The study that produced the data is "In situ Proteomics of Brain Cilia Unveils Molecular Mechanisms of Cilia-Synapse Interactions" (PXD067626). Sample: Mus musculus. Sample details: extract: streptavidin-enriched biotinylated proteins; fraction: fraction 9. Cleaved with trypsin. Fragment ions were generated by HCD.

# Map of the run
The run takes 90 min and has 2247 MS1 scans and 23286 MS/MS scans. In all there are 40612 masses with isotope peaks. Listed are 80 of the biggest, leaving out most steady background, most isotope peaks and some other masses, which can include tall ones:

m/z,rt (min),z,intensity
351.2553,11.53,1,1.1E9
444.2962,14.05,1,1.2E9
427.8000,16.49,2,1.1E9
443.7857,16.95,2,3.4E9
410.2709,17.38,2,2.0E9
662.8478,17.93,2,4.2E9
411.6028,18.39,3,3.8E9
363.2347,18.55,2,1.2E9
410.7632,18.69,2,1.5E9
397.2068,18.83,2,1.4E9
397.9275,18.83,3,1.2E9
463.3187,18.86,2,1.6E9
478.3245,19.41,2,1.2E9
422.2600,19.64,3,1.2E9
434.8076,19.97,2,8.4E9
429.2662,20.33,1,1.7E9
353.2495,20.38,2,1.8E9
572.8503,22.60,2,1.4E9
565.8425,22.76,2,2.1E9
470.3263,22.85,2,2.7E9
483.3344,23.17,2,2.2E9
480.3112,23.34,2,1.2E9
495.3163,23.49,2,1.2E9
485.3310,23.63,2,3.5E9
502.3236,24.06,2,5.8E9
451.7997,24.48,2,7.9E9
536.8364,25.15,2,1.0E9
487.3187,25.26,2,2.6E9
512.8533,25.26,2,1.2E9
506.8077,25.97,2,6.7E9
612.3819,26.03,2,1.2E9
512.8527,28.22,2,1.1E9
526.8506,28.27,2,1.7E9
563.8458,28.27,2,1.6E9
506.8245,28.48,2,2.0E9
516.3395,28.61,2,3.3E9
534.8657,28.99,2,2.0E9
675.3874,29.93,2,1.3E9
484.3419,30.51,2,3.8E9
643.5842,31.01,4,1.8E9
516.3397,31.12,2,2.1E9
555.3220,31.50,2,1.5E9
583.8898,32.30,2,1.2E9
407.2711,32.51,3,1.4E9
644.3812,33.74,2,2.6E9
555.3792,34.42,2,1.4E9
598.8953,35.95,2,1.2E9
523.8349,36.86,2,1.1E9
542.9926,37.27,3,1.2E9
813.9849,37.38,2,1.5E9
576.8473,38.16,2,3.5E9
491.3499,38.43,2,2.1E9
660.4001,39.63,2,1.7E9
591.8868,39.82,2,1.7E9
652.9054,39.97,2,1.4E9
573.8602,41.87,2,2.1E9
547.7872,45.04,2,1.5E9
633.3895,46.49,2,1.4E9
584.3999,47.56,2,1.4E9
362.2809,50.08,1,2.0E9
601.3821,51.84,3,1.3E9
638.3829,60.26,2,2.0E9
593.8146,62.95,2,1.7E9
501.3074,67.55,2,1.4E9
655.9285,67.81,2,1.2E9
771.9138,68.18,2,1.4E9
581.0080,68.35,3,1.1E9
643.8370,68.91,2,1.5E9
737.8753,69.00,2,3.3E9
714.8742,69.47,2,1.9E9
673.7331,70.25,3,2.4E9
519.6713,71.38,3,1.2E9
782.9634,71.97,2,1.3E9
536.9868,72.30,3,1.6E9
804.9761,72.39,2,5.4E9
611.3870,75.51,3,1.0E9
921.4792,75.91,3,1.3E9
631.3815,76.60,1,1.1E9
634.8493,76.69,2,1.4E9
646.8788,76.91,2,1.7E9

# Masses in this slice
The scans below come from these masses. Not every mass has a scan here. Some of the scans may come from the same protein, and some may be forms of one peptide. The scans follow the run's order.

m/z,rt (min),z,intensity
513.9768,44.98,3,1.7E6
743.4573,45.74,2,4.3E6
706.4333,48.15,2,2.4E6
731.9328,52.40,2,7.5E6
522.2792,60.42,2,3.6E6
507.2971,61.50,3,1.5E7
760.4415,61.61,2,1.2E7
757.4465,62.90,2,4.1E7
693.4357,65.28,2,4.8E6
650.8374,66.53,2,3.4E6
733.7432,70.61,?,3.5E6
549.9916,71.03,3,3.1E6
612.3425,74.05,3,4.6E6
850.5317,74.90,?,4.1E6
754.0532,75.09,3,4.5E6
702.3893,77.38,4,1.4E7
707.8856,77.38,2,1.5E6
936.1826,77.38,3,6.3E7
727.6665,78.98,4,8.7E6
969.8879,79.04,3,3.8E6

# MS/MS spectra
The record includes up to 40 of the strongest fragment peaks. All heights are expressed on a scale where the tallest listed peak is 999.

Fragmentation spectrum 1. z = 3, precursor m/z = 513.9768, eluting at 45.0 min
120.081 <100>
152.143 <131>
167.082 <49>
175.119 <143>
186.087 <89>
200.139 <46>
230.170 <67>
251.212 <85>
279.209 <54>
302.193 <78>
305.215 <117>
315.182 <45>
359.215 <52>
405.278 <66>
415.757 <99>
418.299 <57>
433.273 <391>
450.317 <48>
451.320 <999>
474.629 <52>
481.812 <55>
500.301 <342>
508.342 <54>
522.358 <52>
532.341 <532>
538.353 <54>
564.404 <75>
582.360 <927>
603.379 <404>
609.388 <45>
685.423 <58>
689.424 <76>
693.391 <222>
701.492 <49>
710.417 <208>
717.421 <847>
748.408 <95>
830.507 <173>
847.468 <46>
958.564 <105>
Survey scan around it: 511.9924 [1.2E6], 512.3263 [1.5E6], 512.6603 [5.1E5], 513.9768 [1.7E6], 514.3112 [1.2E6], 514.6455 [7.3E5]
Likeliest peptide: [+304.2071]-QVANLQMK[+304.2071]
Estimated confidence: 99%
Alternative assignments: none in contention
Source protein: Cytoplasmic dynein 1 heavy chain 1 (Dync1h1, Q9JHU4)
Peak assignments:
120.081 <100> [n/a]
152.143 <131> [n/a]
167.082 <49> [n/a]
175.119 <143> [n/a]
186.087 <89> [internal AN]
200.139 <46> [n/a]
230.170 <67> [n/a]
251.212 <85> [n/a]
279.209 <54> [n/a]
302.193 <78> [n/a]
305.215 <117> [whole tag]
315.182 <45> [n/a]
359.215 <52> [n/a]
405.278 <66> [a1]
415.757 <99> [n/a]
418.299 <57> [n/a]
433.273 <391> [b1]
450.317 <48> [n/a]
451.320 <999> [y1]
474.629 <52> [n/a]
481.812 <55> [n/a]
500.301 <342> [n/a]
508.342 <54> [n/a]
522.358 <52> [n/a]
532.341 <532> [b2]
538.353 <54> [n/a]
564.404 <75> [n/a]
582.360 <927> [y2]
603.379 <404> [b3]
609.388 <45> [n/a]
685.423 <58> [n/a]
689.424 <76> [a4]
693.391 <222> [y3-NH3]
701.492 <49> [n/a]
710.417 <208> [y3]
717.421 <847> [b4]
748.408 <95> [n/a]
830.507 <173> [b5]
847.468 <46> [n/a]
958.564 <105> [b6]

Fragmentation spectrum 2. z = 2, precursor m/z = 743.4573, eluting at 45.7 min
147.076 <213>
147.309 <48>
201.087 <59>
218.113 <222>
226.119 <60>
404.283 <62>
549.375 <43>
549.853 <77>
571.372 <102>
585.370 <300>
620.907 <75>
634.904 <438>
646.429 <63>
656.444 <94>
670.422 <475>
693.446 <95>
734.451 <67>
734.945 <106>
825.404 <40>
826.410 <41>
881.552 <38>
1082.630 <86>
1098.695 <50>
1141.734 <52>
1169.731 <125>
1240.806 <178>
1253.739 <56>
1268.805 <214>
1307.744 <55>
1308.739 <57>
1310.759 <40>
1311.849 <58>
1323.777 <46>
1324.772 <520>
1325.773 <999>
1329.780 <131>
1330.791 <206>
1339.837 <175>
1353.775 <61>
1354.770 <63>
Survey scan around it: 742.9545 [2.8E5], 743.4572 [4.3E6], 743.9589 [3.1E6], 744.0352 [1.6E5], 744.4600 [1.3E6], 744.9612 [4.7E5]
Likeliest peptide: [+304.2071]-VLRPQVTAVAQ
Estimated confidence: 99%
Alternative assignments: none in contention
Source protein: Cytoplasmic dynein 1 heavy chain 1 (Dync1h1, Q9JHU4)
Peak assignments:
147.076 <213> [y1]
147.309 <48> [n/a]
201.087 <59> [y2-NH3]
218.113 <222> [y2]
226.119 <60> [internal PQ]
404.283 <62> [b1]
549.375 <43> [n/a]
549.853 <77> [b7²⁺]
571.372 <102> [n/a]
585.370 <300> [b8²⁺]
620.907 <75> [n/a]
634.904 <438> [b9²⁺]
646.429 <63> [n/a]
656.444 <94> [b3-NH3]
670.422 <475> [b10²⁺]
693.446 <95> [n/a]
734.451 <67> [prec-H2O²⁺]
734.945 <106> [prec-NH3²⁺]
825.404 <40> [n/a]
826.410 <41> [n/a]
881.552 <38> [b5-NH3]
1082.630 <86> [y10]
1098.695 <50> [b7]
1141.734 <52> [a8]
1169.731 <125> [b8]
1240.806 <178> [a9]
1253.739 <56> [n/a]
1268.805 <214> [b9]
1307.744 <55> [n/a]
1308.739 <57> [n/a]
1310.759 <40> [n/a]
1311.849 <58> [a10]
1323.777 <46> [n/a]
1324.772 <520> [n/a]
1325.773 <999> [n/a]
1329.780 <131> [n/a]
1330.791 <206> [n/a]
1339.837 <175> [b10]
1353.775 <61> [n/a]
1354.770 <63> [n/a]

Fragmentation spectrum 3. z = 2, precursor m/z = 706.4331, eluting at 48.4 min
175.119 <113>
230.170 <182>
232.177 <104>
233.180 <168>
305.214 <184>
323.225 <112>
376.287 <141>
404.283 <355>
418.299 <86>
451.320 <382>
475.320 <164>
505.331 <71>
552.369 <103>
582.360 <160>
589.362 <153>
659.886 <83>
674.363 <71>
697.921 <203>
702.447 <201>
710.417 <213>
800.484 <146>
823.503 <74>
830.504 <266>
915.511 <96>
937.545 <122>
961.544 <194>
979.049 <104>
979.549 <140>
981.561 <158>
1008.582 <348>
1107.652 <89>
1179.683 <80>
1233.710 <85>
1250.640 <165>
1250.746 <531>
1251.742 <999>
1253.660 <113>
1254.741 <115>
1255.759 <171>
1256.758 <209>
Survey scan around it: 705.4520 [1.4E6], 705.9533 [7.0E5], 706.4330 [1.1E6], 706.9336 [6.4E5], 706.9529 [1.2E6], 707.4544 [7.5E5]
Compared with scan 1, the neutral mass is about 128.06 Da lighter. Recurring here: that scan's y1, y2 and y3. Moved by the same mass: scan 1's b2 to 404.283 (b1 here), b3 to 475.320 (b2 here), b4 to 589.362 (b3 here), b5 to 702.447 (b4 here), b6 to 830.504 (b5 here).
Likeliest peptide: [+304.2071]-VANLQMK[+304.2071]
Estimated confidence: 99%
Alternative assignments: none in contention
Source protein: Cytoplasmic dynein 1 heavy chain 1 (Dync1h1, Q9JHU4)
Peak assignments:
175.119 <113> [n/a]
230.170 <182> [n/a]
232.177 <104> [n/a]
233.180 <168> [n/a]
305.214 <184> [whole tag]
323.225 <112> [n/a]
376.287 <141> [a1]
404.283 <355> [b1]
418.299 <86> [n/a]
451.320 <382> [y1]
475.320 <164> [b2]
505.331 <71> [n/a]
552.369 <103> [n/a]
582.360 <160> [y2]
589.362 <153> [b3]
659.886 <83> [n/a]
674.363 <71> [n/a]
697.921 <203> [prec-NH3²⁺]
702.447 <201> [b4]
710.417 <213> [y3]
800.484 <146> [n/a]
823.503 <74> [y4]
830.504 <266> [b5]
915.511 <96> [n/a]
937.545 <122> [y5]
961.544 <194> [b6]
979.049 <104> [n/a]
979.549 <140> [n/a]
981.561 <158> [n/a]
1008.582 <348> [y6]
1107.652 <89> [n/a]
1179.683 <80> [n/a]
1233.710 <85> [n/a]
1250.640 <165> [n/a]
1250.746 <531> [n/a]
1251.742 <999> [n/a]
1253.660 <113> [n/a]
1254.741 <115> [n/a]
1255.759 <171> [n/a]
1256.758 <209> [n/a]

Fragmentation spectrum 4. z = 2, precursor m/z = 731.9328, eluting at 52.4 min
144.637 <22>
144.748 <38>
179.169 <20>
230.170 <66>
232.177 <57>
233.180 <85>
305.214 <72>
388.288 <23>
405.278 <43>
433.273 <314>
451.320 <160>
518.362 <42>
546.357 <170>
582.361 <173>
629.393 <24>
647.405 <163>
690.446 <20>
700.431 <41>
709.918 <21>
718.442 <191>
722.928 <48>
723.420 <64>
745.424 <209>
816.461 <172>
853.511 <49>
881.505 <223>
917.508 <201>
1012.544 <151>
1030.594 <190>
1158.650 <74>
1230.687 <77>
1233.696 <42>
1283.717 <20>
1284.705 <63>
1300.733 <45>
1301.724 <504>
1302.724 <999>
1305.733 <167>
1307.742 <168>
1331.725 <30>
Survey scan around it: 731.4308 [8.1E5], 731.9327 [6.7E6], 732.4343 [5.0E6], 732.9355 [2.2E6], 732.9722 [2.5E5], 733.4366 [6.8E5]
Likeliest peptide: [+304.2071]-QLTAYMK[+304.2071]
Estimated confidence: 99%
Alternative assignments: none in contention
Source protein: Cytoplasmic dynein 1 heavy chain 1 (Dync1h1, Q9JHU4)
Peak assignments:
144.637 <22> [n/a]
144.748 <38> [n/a]
179.169 <20> [n/a]
230.170 <66> [n/a]
232.177 <57> [n/a]
233.180 <85> [n/a]
305.214 <72> [whole tag]
388.288 <23> [n/a]
405.278 <43> [a1]
433.273 <314> [b1]
451.320 <160> [y1]
518.362 <42> [a2]
546.357 <170> [b2]
582.361 <173> [y2]
629.393 <24> [b3-H2O]
647.405 <163> [b3]
690.446 <20> [a4]
700.431 <41> [b4-H2O]
709.918 <21> [n/a]
718.442 <191> [b4]
722.928 <48> [prec-H2O²⁺]
723.420 <64> [prec-NH3²⁺]
745.424 <209> [y3]
816.461 <172> [y4]
853.511 <49> [a5]
881.505 <223> [b5]
917.508 <201> [y5]
1012.544 <151> [b6]
1030.594 <190> [y6]
1158.650 <74> [n/a]
1230.687 <77> [n/a]
1233.696 <42> [n/a]
1283.717 <20> [n/a]
1284.705 <63> [n/a]
1300.733 <45> [n/a]
1301.724 <504> [n/a]
1302.724 <999> [n/a]
1305.733 <167> [n/a]
1307.742 <168> [n/a]
1331.725 <30> [n/a]

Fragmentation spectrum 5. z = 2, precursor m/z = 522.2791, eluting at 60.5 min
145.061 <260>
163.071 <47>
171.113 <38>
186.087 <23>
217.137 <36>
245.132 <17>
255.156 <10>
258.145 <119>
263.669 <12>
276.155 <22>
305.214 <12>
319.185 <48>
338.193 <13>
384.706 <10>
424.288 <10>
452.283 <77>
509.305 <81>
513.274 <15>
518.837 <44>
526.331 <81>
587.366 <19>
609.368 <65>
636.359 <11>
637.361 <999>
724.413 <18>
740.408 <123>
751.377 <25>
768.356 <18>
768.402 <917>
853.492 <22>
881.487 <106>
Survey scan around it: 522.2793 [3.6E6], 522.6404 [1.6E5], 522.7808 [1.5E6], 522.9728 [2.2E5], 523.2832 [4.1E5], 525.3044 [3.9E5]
Likeliest peptide: [+304.2071]-FGQMLGS
Estimated confidence: 98%
Alternative assignments: none in contention
Source protein: Cytoplasmic dynein 1 heavy chain 1 (Dync1h1, Q9JHU4)
Peak assignments:
145.061 <260> [y2-H2O]
163.071 <47> [y2]
171.113 <38> [internal LG]
186.087 <23> [internal GQ]
217.137 <36> [internal ML-CO]
245.132 <17> [internal ML]
255.156 <10> [n/a]
258.145 <119> [y3-H2O]
263.669 <12> [n/a]
276.155 <22> [y3]
305.214 <12> [whole tag]
319.185 <48> [n/a]
338.193 <13> [n/a]
384.706 <10> [n/a]
424.288 <10> [a1]
452.283 <77> [b1]
509.305 <81> [b2]
513.274 <15> [prec-H2O²⁺]
518.837 <44> [n/a]
526.331 <81> [n/a]
587.366 <19> [n/a]
609.368 <65> [a3]
636.359 <11> [n/a]
637.361 <999> [b3]
724.413 <18> [n/a]
740.408 <123> [a4]
751.377 <25> [b4-NH3]
768.356 <18> [n/a]
768.402 <917> [b4]
853.492 <22> [a5]
881.487 <106> [b5]

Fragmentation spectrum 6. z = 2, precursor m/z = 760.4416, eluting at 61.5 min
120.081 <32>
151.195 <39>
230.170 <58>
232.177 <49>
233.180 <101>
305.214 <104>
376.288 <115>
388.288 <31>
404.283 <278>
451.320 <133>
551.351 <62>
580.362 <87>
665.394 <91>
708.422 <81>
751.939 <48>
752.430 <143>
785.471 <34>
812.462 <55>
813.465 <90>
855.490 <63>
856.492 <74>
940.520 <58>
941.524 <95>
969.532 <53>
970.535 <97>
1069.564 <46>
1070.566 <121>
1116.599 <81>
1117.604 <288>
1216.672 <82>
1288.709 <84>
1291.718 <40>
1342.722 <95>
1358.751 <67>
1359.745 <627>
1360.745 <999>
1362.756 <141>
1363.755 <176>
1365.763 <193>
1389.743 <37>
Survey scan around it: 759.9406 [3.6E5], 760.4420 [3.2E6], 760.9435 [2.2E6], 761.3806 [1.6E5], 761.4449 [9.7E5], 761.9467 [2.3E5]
Likeliest peptide: [+304.2071]-VFNFQEK[+304.2071]
Estimated confidence: 99%
Alternative assignments: none in contention
Source protein: Cytoplasmic dynein 1 heavy chain 1 (Dync1h1, Q9JHU4)
Peak assignments:
120.081 <32> [imm. F]
151.195 <39> [n/a]
230.170 <58> [n/a]
232.177 <49> [n/a]
233.180 <101> [n/a]
305.214 <104> [whole tag]
376.288 <115> [a1]
388.288 <31> [n/a]
404.283 <278> [b1]
451.320 <133> [y1]
551.351 <62> [b2]
580.362 <87> [y2]
665.394 <91> [b3]
708.422 <81> [y3]
751.939 <48> [n/a]
752.430 <143> [n/a]
785.471 <34> [n/a]
812.462 <55> [b4]
813.465 <90> [n/a]
855.490 <63> [y4]
856.492 <74> [n/a]
940.520 <58> [b5]
941.524 <95> [n/a]
969.532 <53> [y5]
970.535 <97> [n/a]
1069.564 <46> [b6]
1070.566 <121> [n/a]
1116.599 <81> [y6]
1117.604 <288> [n/a]
1216.672 <82> [n/a]
1288.709 <84> [n/a]
1291.718 <40> [n/a]
1342.722 <95> [n/a]
1358.751 <67> [n/a]
1359.745 <627> [n/a]
1360.745 <999> [n/a]
1362.756 <141> [n/a]
1363.755 <176> [n/a]
1365.763 <193> [n/a]
1389.743 <37> [n/a]

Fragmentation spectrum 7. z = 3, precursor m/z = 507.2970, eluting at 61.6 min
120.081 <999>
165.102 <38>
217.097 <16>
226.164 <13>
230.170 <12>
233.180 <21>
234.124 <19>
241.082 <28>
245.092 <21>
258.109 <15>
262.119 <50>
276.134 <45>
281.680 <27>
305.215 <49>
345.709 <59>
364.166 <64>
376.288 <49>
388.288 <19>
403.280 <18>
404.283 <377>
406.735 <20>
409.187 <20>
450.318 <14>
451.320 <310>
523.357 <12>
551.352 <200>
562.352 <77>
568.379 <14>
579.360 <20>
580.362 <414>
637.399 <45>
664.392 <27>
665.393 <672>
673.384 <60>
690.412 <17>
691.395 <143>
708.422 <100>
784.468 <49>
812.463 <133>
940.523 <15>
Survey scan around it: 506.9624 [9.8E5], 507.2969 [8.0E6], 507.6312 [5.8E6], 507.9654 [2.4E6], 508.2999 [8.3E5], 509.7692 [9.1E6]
The same neutral mass as scan 6, in a different charge state and at about the same time. Recurring here: scan 6's b1, b2, b3, b4, b5, y1, y2 and y3.
Likeliest peptide: [+304.2071]-VFNFQEK[+304.2071]
Estimated confidence: 99%
Alternative assignments: none in contention
Source protein: Cytoplasmic dynein 1 heavy chain 1 (Dync1h1, Q9JHU4)
Peak assignments:
120.081 <999> [imm. F]
165.102 <38> [n/a]
217.097 <16> [n/a]
226.164 <13> [y1²⁺]
230.170 <12> [n/a]
233.180 <21> [n/a]
234.124 <19> [internal FN-CO]
241.082 <28> [n/a]
245.092 <21> [n/a]
258.109 <15> [internal QE]
262.119 <50> [internal FN]
276.134 <45> [internal FQ]
281.680 <27> [y2-H2O²⁺]
305.215 <49> [whole tag]
345.709 <59> [y3-H2O²⁺]
364.166 <64> [n/a]
376.288 <49> [a1]
388.288 <19> [n/a]
403.280 <18> [n/a]
404.283 <377> [b1]
406.735 <20> [n/a]
409.187 <20> [internal FNF]
450.318 <14> [n/a]
451.320 <310> [y1]
523.357 <12> [a2]
551.352 <200> [b2]
562.352 <77> [y2-H2O]
568.379 <14> [n/a]
579.360 <20> [n/a]
580.362 <414> [y2]
637.399 <45> [a3]
664.392 <27> [n/a]
665.393 <672> [b3]
673.384 <60> [n/a]
690.412 <17> [y3-H2O]
691.395 <143> [y3-NH3]
708.422 <100> [y3]
784.468 <49> [a4]
812.463 <133> [b4]
940.523 <15> [b5]

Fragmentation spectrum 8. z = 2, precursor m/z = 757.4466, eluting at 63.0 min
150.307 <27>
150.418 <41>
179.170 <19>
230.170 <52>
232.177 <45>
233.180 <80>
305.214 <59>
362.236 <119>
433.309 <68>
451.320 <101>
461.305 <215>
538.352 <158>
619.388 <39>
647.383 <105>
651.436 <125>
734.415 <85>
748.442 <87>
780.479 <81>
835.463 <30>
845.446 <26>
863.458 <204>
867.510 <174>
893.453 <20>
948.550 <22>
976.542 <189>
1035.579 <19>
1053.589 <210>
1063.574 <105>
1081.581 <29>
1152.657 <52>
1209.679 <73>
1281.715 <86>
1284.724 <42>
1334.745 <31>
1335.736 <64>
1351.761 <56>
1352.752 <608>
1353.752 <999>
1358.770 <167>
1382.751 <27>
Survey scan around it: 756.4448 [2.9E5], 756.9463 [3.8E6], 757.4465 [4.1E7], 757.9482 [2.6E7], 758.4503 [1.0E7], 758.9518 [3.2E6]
Likeliest peptide: [+304.2071]-GVWSELSK[+304.2071]
Estimated confidence: 99%
Alternative assignments: none in contention
Source protein: Cytoplasmic dynein 1 heavy chain 1 (Dync1h1, Q9JHU4)
Peak assignments:
150.307 <27> [n/a]
150.418 <41> [n/a]
179.170 <19> [n/a]
230.170 <52> [n/a]
232.177 <45> [n/a]
233.180 <80> [n/a]
305.214 <59> [whole tag]
362.236 <119> [b1]
433.309 <68> [a2]
451.320 <101> [y1]
461.305 <215> [b2]
538.352 <158> [y2]
619.388 <39> [a3]
647.383 <105> [b3]
651.436 <125> [y3]
734.415 <85> [b4]
748.442 <87> [prec-H2O²⁺]
780.479 <81> [y4]
835.463 <30> [a5]
845.446 <26> [b5-H2O]
863.458 <204> [b5]
867.510 <174> [y5]
893.453 <20> [n/a]
948.550 <22> [a6]
976.542 <189> [b6]
1035.579 <19> [y6-H2O]
1053.589 <210> [y6]
1063.574 <105> [b7]
1081.581 <29> [n/a]
1152.657 <52> [y7]
1209.679 <73> [n/a]
1281.715 <86> [n/a]
1284.724 <42> [n/a]
1334.745 <31> [n/a]
1335.736 <64> [n/a]
1351.761 <56> [n/a]
1352.752 <608> [n/a]
1353.752 <999> [n/a]
1358.770 <167> [n/a]
1382.751 <27> [n/a]

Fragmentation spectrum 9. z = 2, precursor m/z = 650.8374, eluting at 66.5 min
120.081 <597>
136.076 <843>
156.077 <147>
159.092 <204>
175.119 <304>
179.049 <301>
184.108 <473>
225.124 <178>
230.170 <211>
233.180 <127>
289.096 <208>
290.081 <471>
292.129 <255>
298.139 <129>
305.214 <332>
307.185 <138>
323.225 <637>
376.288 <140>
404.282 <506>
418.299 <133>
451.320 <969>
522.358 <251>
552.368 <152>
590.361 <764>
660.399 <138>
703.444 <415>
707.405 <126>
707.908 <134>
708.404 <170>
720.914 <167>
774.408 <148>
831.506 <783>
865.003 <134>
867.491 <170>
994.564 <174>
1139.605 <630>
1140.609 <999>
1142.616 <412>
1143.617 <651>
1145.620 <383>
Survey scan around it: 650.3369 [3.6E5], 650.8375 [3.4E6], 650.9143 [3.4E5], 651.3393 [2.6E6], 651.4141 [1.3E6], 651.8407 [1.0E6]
Likeliest peptide: [+304.2071]-VWLQYQC[+57.0215]
Estimated confidence: 99%
Alternative assignments: none in contention
Source protein: Cytoplasmic dynein 1 heavy chain 1 (Dync1h1, Q9JHU4)
Peak assignments:
120.081 <597> [n/a]
136.076 <843> [imm. Y]
156.077 <147> [n/a]
159.092 <204> [imm. W]
175.119 <304> [n/a]
179.049 <301> [y1]
184.108 <473> [n/a]
225.124 <178> [n/a]
230.170 <211> [n/a]
233.180 <127> [n/a]
289.096 <208> [y2-H2O]
290.081 <471> [y2-NH3]
292.129 <255> [n/a]
298.139 <129> [n/a]
305.214 <332> [whole tag]
307.185 <138> [n/a]
323.225 <637> [n/a]
376.288 <140> [a1]
404.282 <506> [b1]
418.299 <133> [n/a]
451.320 <969> [n/a]
522.358 <251> [n/a]
552.368 <152> [n/a]
590.361 <764> [b2]
660.399 <138> [n/a]
703.444 <415> [b3]
707.405 <126> [n/a]
707.908 <134> [n/a]
708.404 <170> [n/a]
720.914 <167> [n/a]
774.408 <148> [n/a]
831.506 <783> [b4]
865.003 <134> [n/a]
867.491 <170> [n/a]
994.564 <174> [b5]
1139.605 <630> [n/a]
1140.609 <999> [n/a]
1142.616 <412> [n/a]
1143.617 <651> [n/a]
1145.620 <383> [n/a]

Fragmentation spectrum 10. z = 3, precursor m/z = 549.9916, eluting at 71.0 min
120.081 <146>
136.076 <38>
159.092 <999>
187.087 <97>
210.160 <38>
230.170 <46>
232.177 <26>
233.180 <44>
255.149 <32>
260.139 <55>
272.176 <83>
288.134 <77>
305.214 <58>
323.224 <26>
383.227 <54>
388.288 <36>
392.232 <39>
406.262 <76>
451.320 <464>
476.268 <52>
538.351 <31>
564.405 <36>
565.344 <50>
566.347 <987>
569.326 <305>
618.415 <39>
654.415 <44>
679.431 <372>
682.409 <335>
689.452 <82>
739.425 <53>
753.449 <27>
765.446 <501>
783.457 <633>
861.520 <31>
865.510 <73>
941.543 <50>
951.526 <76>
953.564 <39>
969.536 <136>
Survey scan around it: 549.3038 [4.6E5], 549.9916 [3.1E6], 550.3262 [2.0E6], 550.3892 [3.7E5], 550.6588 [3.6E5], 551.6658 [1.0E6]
Likeliest peptide: [+304.2071]-TYITWIDK[+304.2071]
Estimated confidence: 99%
Alternative assignments: none in contention
Source protein: Cytoplasmic dynein 1 heavy chain 1 (Dync1h1, Q9JHU4)
Peak assignments:
120.081 <146> [n/a]
136.076 <38> [imm. Y]
159.092 <999> [imm. W]
187.087 <97> [n/a]
210.160 <38> [n/a]
230.170 <46> [n/a]
232.177 <26> [n/a]
233.180 <44> [n/a]
255.149 <32> [n/a]
260.139 <55> [internal TW-CO]
272.176 <83> [n/a]
288.134 <77> [internal TW]
305.214 <58> [whole tag]
323.224 <26> [n/a]
383.227 <54> [n/a]
388.288 <36> [n/a]
392.232 <39> [n/a]
406.262 <76> [b1]
451.320 <464> [y1]
476.268 <52> [n/a]
538.351 <31> [n/a]
564.405 <36> [n/a]
565.344 <50> [n/a]
566.347 <987> [y2]
569.326 <305> [b2]
618.415 <39> [n/a]
654.415 <44> [a3]
679.431 <372> [y3]
682.409 <335> [b3]
689.452 <82> [n/a]
739.425 <53> [n/a]
753.449 <27> [n/a]
765.446 <501> [b4-H2O]
783.457 <633> [b4]
861.520 <31> [n/a]
865.510 <73> [y4]
941.543 <50> [a5]
951.526 <76> [b5-H2O]
953.564 <39> [n/a]
969.536 <136> [b5]

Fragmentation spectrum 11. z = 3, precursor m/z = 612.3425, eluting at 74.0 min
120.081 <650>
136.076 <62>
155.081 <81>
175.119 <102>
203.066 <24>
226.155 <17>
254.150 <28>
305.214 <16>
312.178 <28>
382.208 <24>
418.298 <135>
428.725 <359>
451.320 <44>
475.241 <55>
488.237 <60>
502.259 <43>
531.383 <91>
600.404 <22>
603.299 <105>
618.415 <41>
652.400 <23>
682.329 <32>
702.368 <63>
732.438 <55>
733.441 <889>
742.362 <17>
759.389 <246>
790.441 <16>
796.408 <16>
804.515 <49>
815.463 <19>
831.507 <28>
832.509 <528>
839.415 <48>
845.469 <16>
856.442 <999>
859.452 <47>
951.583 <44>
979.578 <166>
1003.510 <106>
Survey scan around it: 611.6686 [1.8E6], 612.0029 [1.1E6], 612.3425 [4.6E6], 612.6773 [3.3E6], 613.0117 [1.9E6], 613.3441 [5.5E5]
Likeliest peptide: [+304.2071]-LLSDVFPGVQYHR
Estimated confidence: 99%
Alternative assignments: none in contention
Source protein: Cytoplasmic dynein 1 heavy chain 1 (Dync1h1, Q9JHU4)
Peak assignments:
120.081 <650> [imm. F]
136.076 <62> [imm. Y]
155.081 <81> [internal PG]
175.119 <102> [y1]
203.066 <24> [internal SD]
226.155 <17> [n/a]
254.150 <28> [internal PGV]
305.214 <16> [whole tag]
312.178 <28> [y2]
382.208 <24> [internal PGVQ]
418.298 <135> [b1]
428.725 <359> [y7²⁺]
451.320 <44> [n/a]
475.241 <55> [y3]
488.237 <60> [n/a]
502.259 <43> [y8²⁺]
531.383 <91> [b2]
600.404 <22> [b3-H2O]
603.299 <105> [y4]
618.415 <41> [b3]
652.400 <23> [n/a]
682.329 <32> [internal PGVQYH]
702.368 <63> [y5]
732.438 <55> [n/a]
733.441 <889> [b4]
742.362 <17> [y6-NH3]
759.389 <246> [y6]
790.441 <16> [n/a]
796.408 <16> [n/a]
804.515 <49> [a5]
815.463 <19> [n/a]
831.507 <28> [n/a]
832.509 <528> [b5]
839.415 <48> [y7-NH3]
845.469 <16> [n/a]
856.442 <999> [y7]
859.452 <47> [n/a]
951.583 <44> [a6]
979.578 <166> [b6]
1003.510 <106> [y8]

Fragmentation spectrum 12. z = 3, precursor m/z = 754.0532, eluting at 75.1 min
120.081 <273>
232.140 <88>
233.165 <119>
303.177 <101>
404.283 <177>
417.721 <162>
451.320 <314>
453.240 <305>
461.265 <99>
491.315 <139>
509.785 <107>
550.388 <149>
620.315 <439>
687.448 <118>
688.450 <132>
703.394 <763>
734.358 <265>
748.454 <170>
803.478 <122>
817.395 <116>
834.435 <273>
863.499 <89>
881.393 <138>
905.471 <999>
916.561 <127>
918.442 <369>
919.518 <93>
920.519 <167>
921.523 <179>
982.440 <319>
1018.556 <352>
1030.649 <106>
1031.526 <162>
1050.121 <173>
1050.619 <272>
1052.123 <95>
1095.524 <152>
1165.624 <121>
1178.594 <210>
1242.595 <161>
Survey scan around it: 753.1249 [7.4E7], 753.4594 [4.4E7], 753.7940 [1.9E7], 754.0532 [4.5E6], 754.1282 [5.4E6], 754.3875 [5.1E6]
Likeliest peptide: [+304.2071]-VSPDMAIFITM[+15.9949]NPGYAGR
Estimated confidence: 99%
Alternative assignments: none in contention
Source protein: Cytoplasmic dynein 1 heavy chain 1 (Dync1h1, Q9JHU4)
Peak assignments:
120.081 <273> [imm. F]
232.140 <88> [y2]
233.165 <119> [n/a]
303.177 <101> [y3]
404.283 <177> [b1]
417.721 <162> [n/a]
451.320 <314> [n/a]
453.240 <305> [n/a]
461.265 <99> [n/a]
491.315 <139> [b2]
509.785 <107> [n/a]
550.388 <149> [n/a]
620.315 <439> [y6]
687.448 <118> [n/a]
688.450 <132> [n/a]
703.394 <763> [b4]
734.358 <265> [y7]
748.454 <170> [n/a]
803.478 <122> [n/a]
817.395 <116> [y8-CH4SO]
834.435 <273> [b5]
863.499 <89> [n/a]
881.393 <138> [y8]
905.471 <999> [b6]
916.561 <127> [n/a]
918.442 <369> [y9-CH4SO]
919.518 <93> [n/a]
920.519 <167> [n/a]
921.523 <179> [n/a]
982.440 <319> [y9]
1018.556 <352> [b7]
1030.649 <106> [n/a]
1031.526 <162> [y10-CH4SO]
1050.121 <173> [n/a]
1050.619 <272> [n/a]
1052.123 <95> [n/a]
1095.524 <152> [y10]
1165.624 <121> [b8]
1178.594 <210> [y11-CH4SO]
1242.595 <161> [y11]

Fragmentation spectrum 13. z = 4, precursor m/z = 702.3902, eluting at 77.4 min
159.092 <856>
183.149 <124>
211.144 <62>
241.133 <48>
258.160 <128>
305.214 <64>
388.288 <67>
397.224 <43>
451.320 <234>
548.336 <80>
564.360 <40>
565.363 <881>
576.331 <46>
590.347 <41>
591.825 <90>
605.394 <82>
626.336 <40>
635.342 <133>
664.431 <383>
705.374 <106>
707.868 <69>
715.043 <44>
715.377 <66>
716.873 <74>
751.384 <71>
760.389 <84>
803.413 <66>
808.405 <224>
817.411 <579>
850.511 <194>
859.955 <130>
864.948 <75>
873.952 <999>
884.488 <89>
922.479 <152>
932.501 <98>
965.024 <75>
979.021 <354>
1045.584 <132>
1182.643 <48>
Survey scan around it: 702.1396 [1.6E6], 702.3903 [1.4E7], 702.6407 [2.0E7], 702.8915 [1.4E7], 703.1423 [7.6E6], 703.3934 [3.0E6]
Likeliest peptide: [+304.2071]-AVDDLNLHSYSNLPIWVNK[+304.2071]
Estimated confidence: 99%
Alternative assignments: none in contention
Source protein: Cytoplasmic dynein 1 heavy chain 1 (Dync1h1, Q9JHU4)
Peak assignments:
159.092 <856> [imm. W]
183.149 <124> [internal LP-CO]
211.144 <62> [internal LP]
241.133 <48> [n/a]
258.160 <128> [n/a]
305.214 <64> [whole tag]
388.288 <67> [n/a]
397.224 <43> [internal PIW]
451.320 <234> [y1]
548.336 <80> [y2-NH3]
564.360 <40> [n/a]
565.363 <881> [y2]
576.331 <46> [n/a]
590.347 <41> [b3]
591.825 <90> [b8²⁺]
605.394 <82> [n/a]
626.336 <40> [b9-H2O²⁺]
635.342 <133> [b9²⁺]
664.431 <383> [y3]
705.374 <106> [b4]
707.868 <69> [b10-H2O²⁺]
715.043 <44> [n/a]
715.377 <66> [n/a]
716.873 <74> [b10²⁺]
751.384 <71> [b11-H2O²⁺]
760.389 <84> [b11²⁺]
803.413 <66> [n/a]
808.405 <224> [b12-H2O²⁺]
817.411 <579> [b12²⁺]
850.511 <194> [y4]
859.955 <130> [n/a]
864.948 <75> [b13-H2O²⁺]
873.952 <999> [b13²⁺]
884.488 <89> [n/a]
922.479 <152> [b14²⁺]
932.501 <98> [b6]
965.024 <75> [n/a]
979.021 <354> [b15²⁺]
1045.584 <132> [b7]
1182.643 <48> [b8]

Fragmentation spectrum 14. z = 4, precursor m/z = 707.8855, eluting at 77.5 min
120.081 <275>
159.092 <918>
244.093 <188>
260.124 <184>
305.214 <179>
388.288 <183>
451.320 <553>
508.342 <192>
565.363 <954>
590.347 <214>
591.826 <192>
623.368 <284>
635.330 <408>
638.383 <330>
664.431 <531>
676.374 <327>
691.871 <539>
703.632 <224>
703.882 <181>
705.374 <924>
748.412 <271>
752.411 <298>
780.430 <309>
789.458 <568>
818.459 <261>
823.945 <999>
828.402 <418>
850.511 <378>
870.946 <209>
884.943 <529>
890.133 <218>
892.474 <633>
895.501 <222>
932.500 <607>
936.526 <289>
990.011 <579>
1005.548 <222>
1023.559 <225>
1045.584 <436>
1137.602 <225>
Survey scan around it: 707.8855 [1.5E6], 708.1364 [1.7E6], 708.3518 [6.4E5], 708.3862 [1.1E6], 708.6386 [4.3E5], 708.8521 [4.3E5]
Likeliest peptide: unknown

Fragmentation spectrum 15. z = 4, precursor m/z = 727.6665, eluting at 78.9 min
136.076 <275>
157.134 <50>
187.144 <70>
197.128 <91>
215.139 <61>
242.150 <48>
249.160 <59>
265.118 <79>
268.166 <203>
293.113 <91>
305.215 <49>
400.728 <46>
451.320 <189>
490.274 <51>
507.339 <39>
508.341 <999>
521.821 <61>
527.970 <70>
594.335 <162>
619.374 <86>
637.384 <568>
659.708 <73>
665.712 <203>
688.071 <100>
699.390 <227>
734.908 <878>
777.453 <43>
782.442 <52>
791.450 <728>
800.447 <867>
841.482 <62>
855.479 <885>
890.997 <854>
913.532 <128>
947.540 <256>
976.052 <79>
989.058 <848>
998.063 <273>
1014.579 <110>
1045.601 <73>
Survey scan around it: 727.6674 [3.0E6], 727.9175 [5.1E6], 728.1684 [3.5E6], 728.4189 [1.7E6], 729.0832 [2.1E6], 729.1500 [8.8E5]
Likeliest peptide: [+304.2071]-PVTGNLRPEEALQALTIYEGK[+304.2071]
Estimated confidence: 99%
Alternative assignments: none in contention
Source protein: Cytoplasmic dynein 1 heavy chain 1 (Dync1h1, Q9JHU4)
Peak assignments:
136.076 <275> [imm. Y]
157.134 <50> [n/a]
187.144 <70> [internal LT-CO]
197.128 <91> [internal LT-H2O]
215.139 <61> [internal LT]
242.150 <48> [internal LQ]
249.160 <59> [n/a]
265.118 <79> [internal YE-CO]
268.166 <203> [n/a]
293.113 <91> [internal YE]
305.215 <49> [whole tag]
400.728 <46> [y4²⁺]
451.320 <189> [y1]
490.274 <51> [n/a]
507.339 <39> [n/a]
508.341 <999> [y2]
521.821 <61> [b7²⁺]
527.970 <70> [n/a]
594.335 <162> [n/a]
619.374 <86> [y3-H2O]
637.384 <568> [y3]
659.708 <73> [n/a]
665.712 <203> [n/a]
688.071 <100> [n/a]
699.390 <227> [b10²⁺]
734.908 <878> [b11²⁺]
777.453 <43> [n/a]
782.442 <52> [y4-H2O]
791.450 <728> [b12²⁺]
800.447 <867> [y4]
841.482 <62> [n/a]
855.479 <885> [b13²⁺]
890.997 <854> [b14²⁺]
913.532 <128> [y5]
947.540 <256> [b15²⁺]
976.052 <79> [n/a]
989.058 <848> [b16-H2O²⁺]
998.063 <273> [b16²⁺]
1014.579 <110> [y6]
1045.601 <73> [b17-H2O²⁺]

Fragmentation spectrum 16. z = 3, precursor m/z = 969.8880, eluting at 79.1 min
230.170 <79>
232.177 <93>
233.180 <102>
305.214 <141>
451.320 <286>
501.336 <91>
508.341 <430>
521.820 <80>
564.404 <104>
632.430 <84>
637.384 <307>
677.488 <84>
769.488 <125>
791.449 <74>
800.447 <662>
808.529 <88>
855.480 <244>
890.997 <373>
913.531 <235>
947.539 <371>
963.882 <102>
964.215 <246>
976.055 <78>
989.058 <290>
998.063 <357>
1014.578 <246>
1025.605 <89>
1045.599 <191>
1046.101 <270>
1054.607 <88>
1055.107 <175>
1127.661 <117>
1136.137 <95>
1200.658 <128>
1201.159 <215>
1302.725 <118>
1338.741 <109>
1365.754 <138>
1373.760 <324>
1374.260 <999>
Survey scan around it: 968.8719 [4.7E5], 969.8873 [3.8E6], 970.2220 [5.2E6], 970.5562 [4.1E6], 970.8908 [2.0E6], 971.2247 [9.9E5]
Same neutral mass as scan 15, in a different charge state and at about the same time. Shared peaks include scan 15's b15²⁺, b16²⁺, y1, y2, y3, y4, y5 and y6.
Likeliest peptide: [+304.2071]-PVTGNLRPEEALQALTIYEGK[+304.2071]
Estimated confidence: 99%
Alternative assignments: none in contention
Source protein: Cytoplasmic dynein 1 heavy chain 1 (Dync1h1, Q9JHU4)
Peak assignments:
230.170 <79> [n/a]
232.177 <93> [n/a]
233.180 <102> [n/a]
305.214 <141> [whole tag]
451.320 <286> [y1]
501.336 <91> [b2]
508.341 <430> [y2]
521.820 <80> [b7²⁺]
564.404 <104> [n/a]
632.430 <84> [n/a]
637.384 <307> [y3]
677.488 <84> [n/a]
769.488 <125> [n/a]
791.449 <74> [b12²⁺]
800.447 <662> [y4]
808.529 <88> [n/a]
855.480 <244> [b13²⁺]
890.997 <373> [b14²⁺]
913.531 <235> [y5]
947.539 <371> [b15²⁺]
963.882 <102> [prec-H2O³⁺]
964.215 <246> [prec-NH3³⁺]
976.055 <78> [n/a]
989.058 <290> [b16-H2O²⁺]
998.063 <357> [b16²⁺]
1014.578 <246> [y6]
1025.605 <89> [b7-NH3]
1045.599 <191> [b17-H2O²⁺]
1046.101 <270> [b17-NH3²⁺]
1054.607 <88> [b17²⁺]
1055.107 <175> [b17²⁺ 13C]
1127.661 <117> [y7]
1136.137 <95> [b18²⁺]
1200.658 <128> [b19²⁺]
1201.159 <215> [b19²⁺ 13C]
1302.725 <118> [n/a]
1338.741 <109> [n/a]
1365.754 <138> [n/a]
1373.760 <324> [n/a]
1374.260 <999> [n/a]

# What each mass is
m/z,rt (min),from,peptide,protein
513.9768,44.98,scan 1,[+304.2071]-QVANLQMK[+304.2071],Dync1h1
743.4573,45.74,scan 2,[+304.2071]-VLRPQVTAVAQ,Dync1h1
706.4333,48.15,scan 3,[+304.2071]-VANLQMK[+304.2071],Dync1h1
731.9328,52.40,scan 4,[+304.2071]-QLTAYMK[+304.2071],Dync1h1
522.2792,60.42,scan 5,[+304.2071]-FGQMLGS,Dync1h1
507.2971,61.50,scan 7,[+304.2071]-VFNFQEK[+304.2071],Dync1h1
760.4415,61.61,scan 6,[+304.2071]-VFNFQEK[+304.2071],Dync1h1
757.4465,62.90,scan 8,[+304.2071]-GVWSELSK[+304.2071],Dync1h1
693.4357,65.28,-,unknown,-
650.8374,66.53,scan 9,[+304.2071]-VWLQYQC[+57.0215],Dync1h1
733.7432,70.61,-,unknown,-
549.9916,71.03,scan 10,[+304.2071]-TYITWIDK[+304.2071],Dync1h1
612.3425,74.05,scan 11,[+304.2071]-LLSDVFPGVQYHR,Dync1h1
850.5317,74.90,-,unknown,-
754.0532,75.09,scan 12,[+304.2071]-VSPDMAIFITM[+15.9949]NPGYAGR,Dync1h1
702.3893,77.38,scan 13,[+304.2071]-AVDDLNLHSYSNLPIWVNK[+304.2071],Dync1h1
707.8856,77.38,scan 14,unknown,-
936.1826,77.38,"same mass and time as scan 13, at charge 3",[+304.2071]-AVDDLNLHSYSNLPIWVNK[+304.2071],Dync1h1
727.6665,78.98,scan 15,[+304.2071]-PVTGNLRPEEALQALTIYEGK[+304.2071],Dync1h1
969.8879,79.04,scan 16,[+304.2071]-PVTGNLRPEEALQALTIYEGK[+304.2071],Dync1h1

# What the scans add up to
- Scans 1, 2, 3, 4, 5, 6, 7, 8, 9, 10, 11, 12, 13, 15 and 16: 13 peptides of Cytoplasmic dynein 1 heavy chain 1 (Dync1h1, Q9JHU4). These scans cover residues 481-491, 655-661, 838-844, 882-900, 1051-1057, 1129-1135, 1233-1240, 1264-1284, 1329-1336, 1735-1742, 2006-2023 and 2158-2170 of its 4644 residues.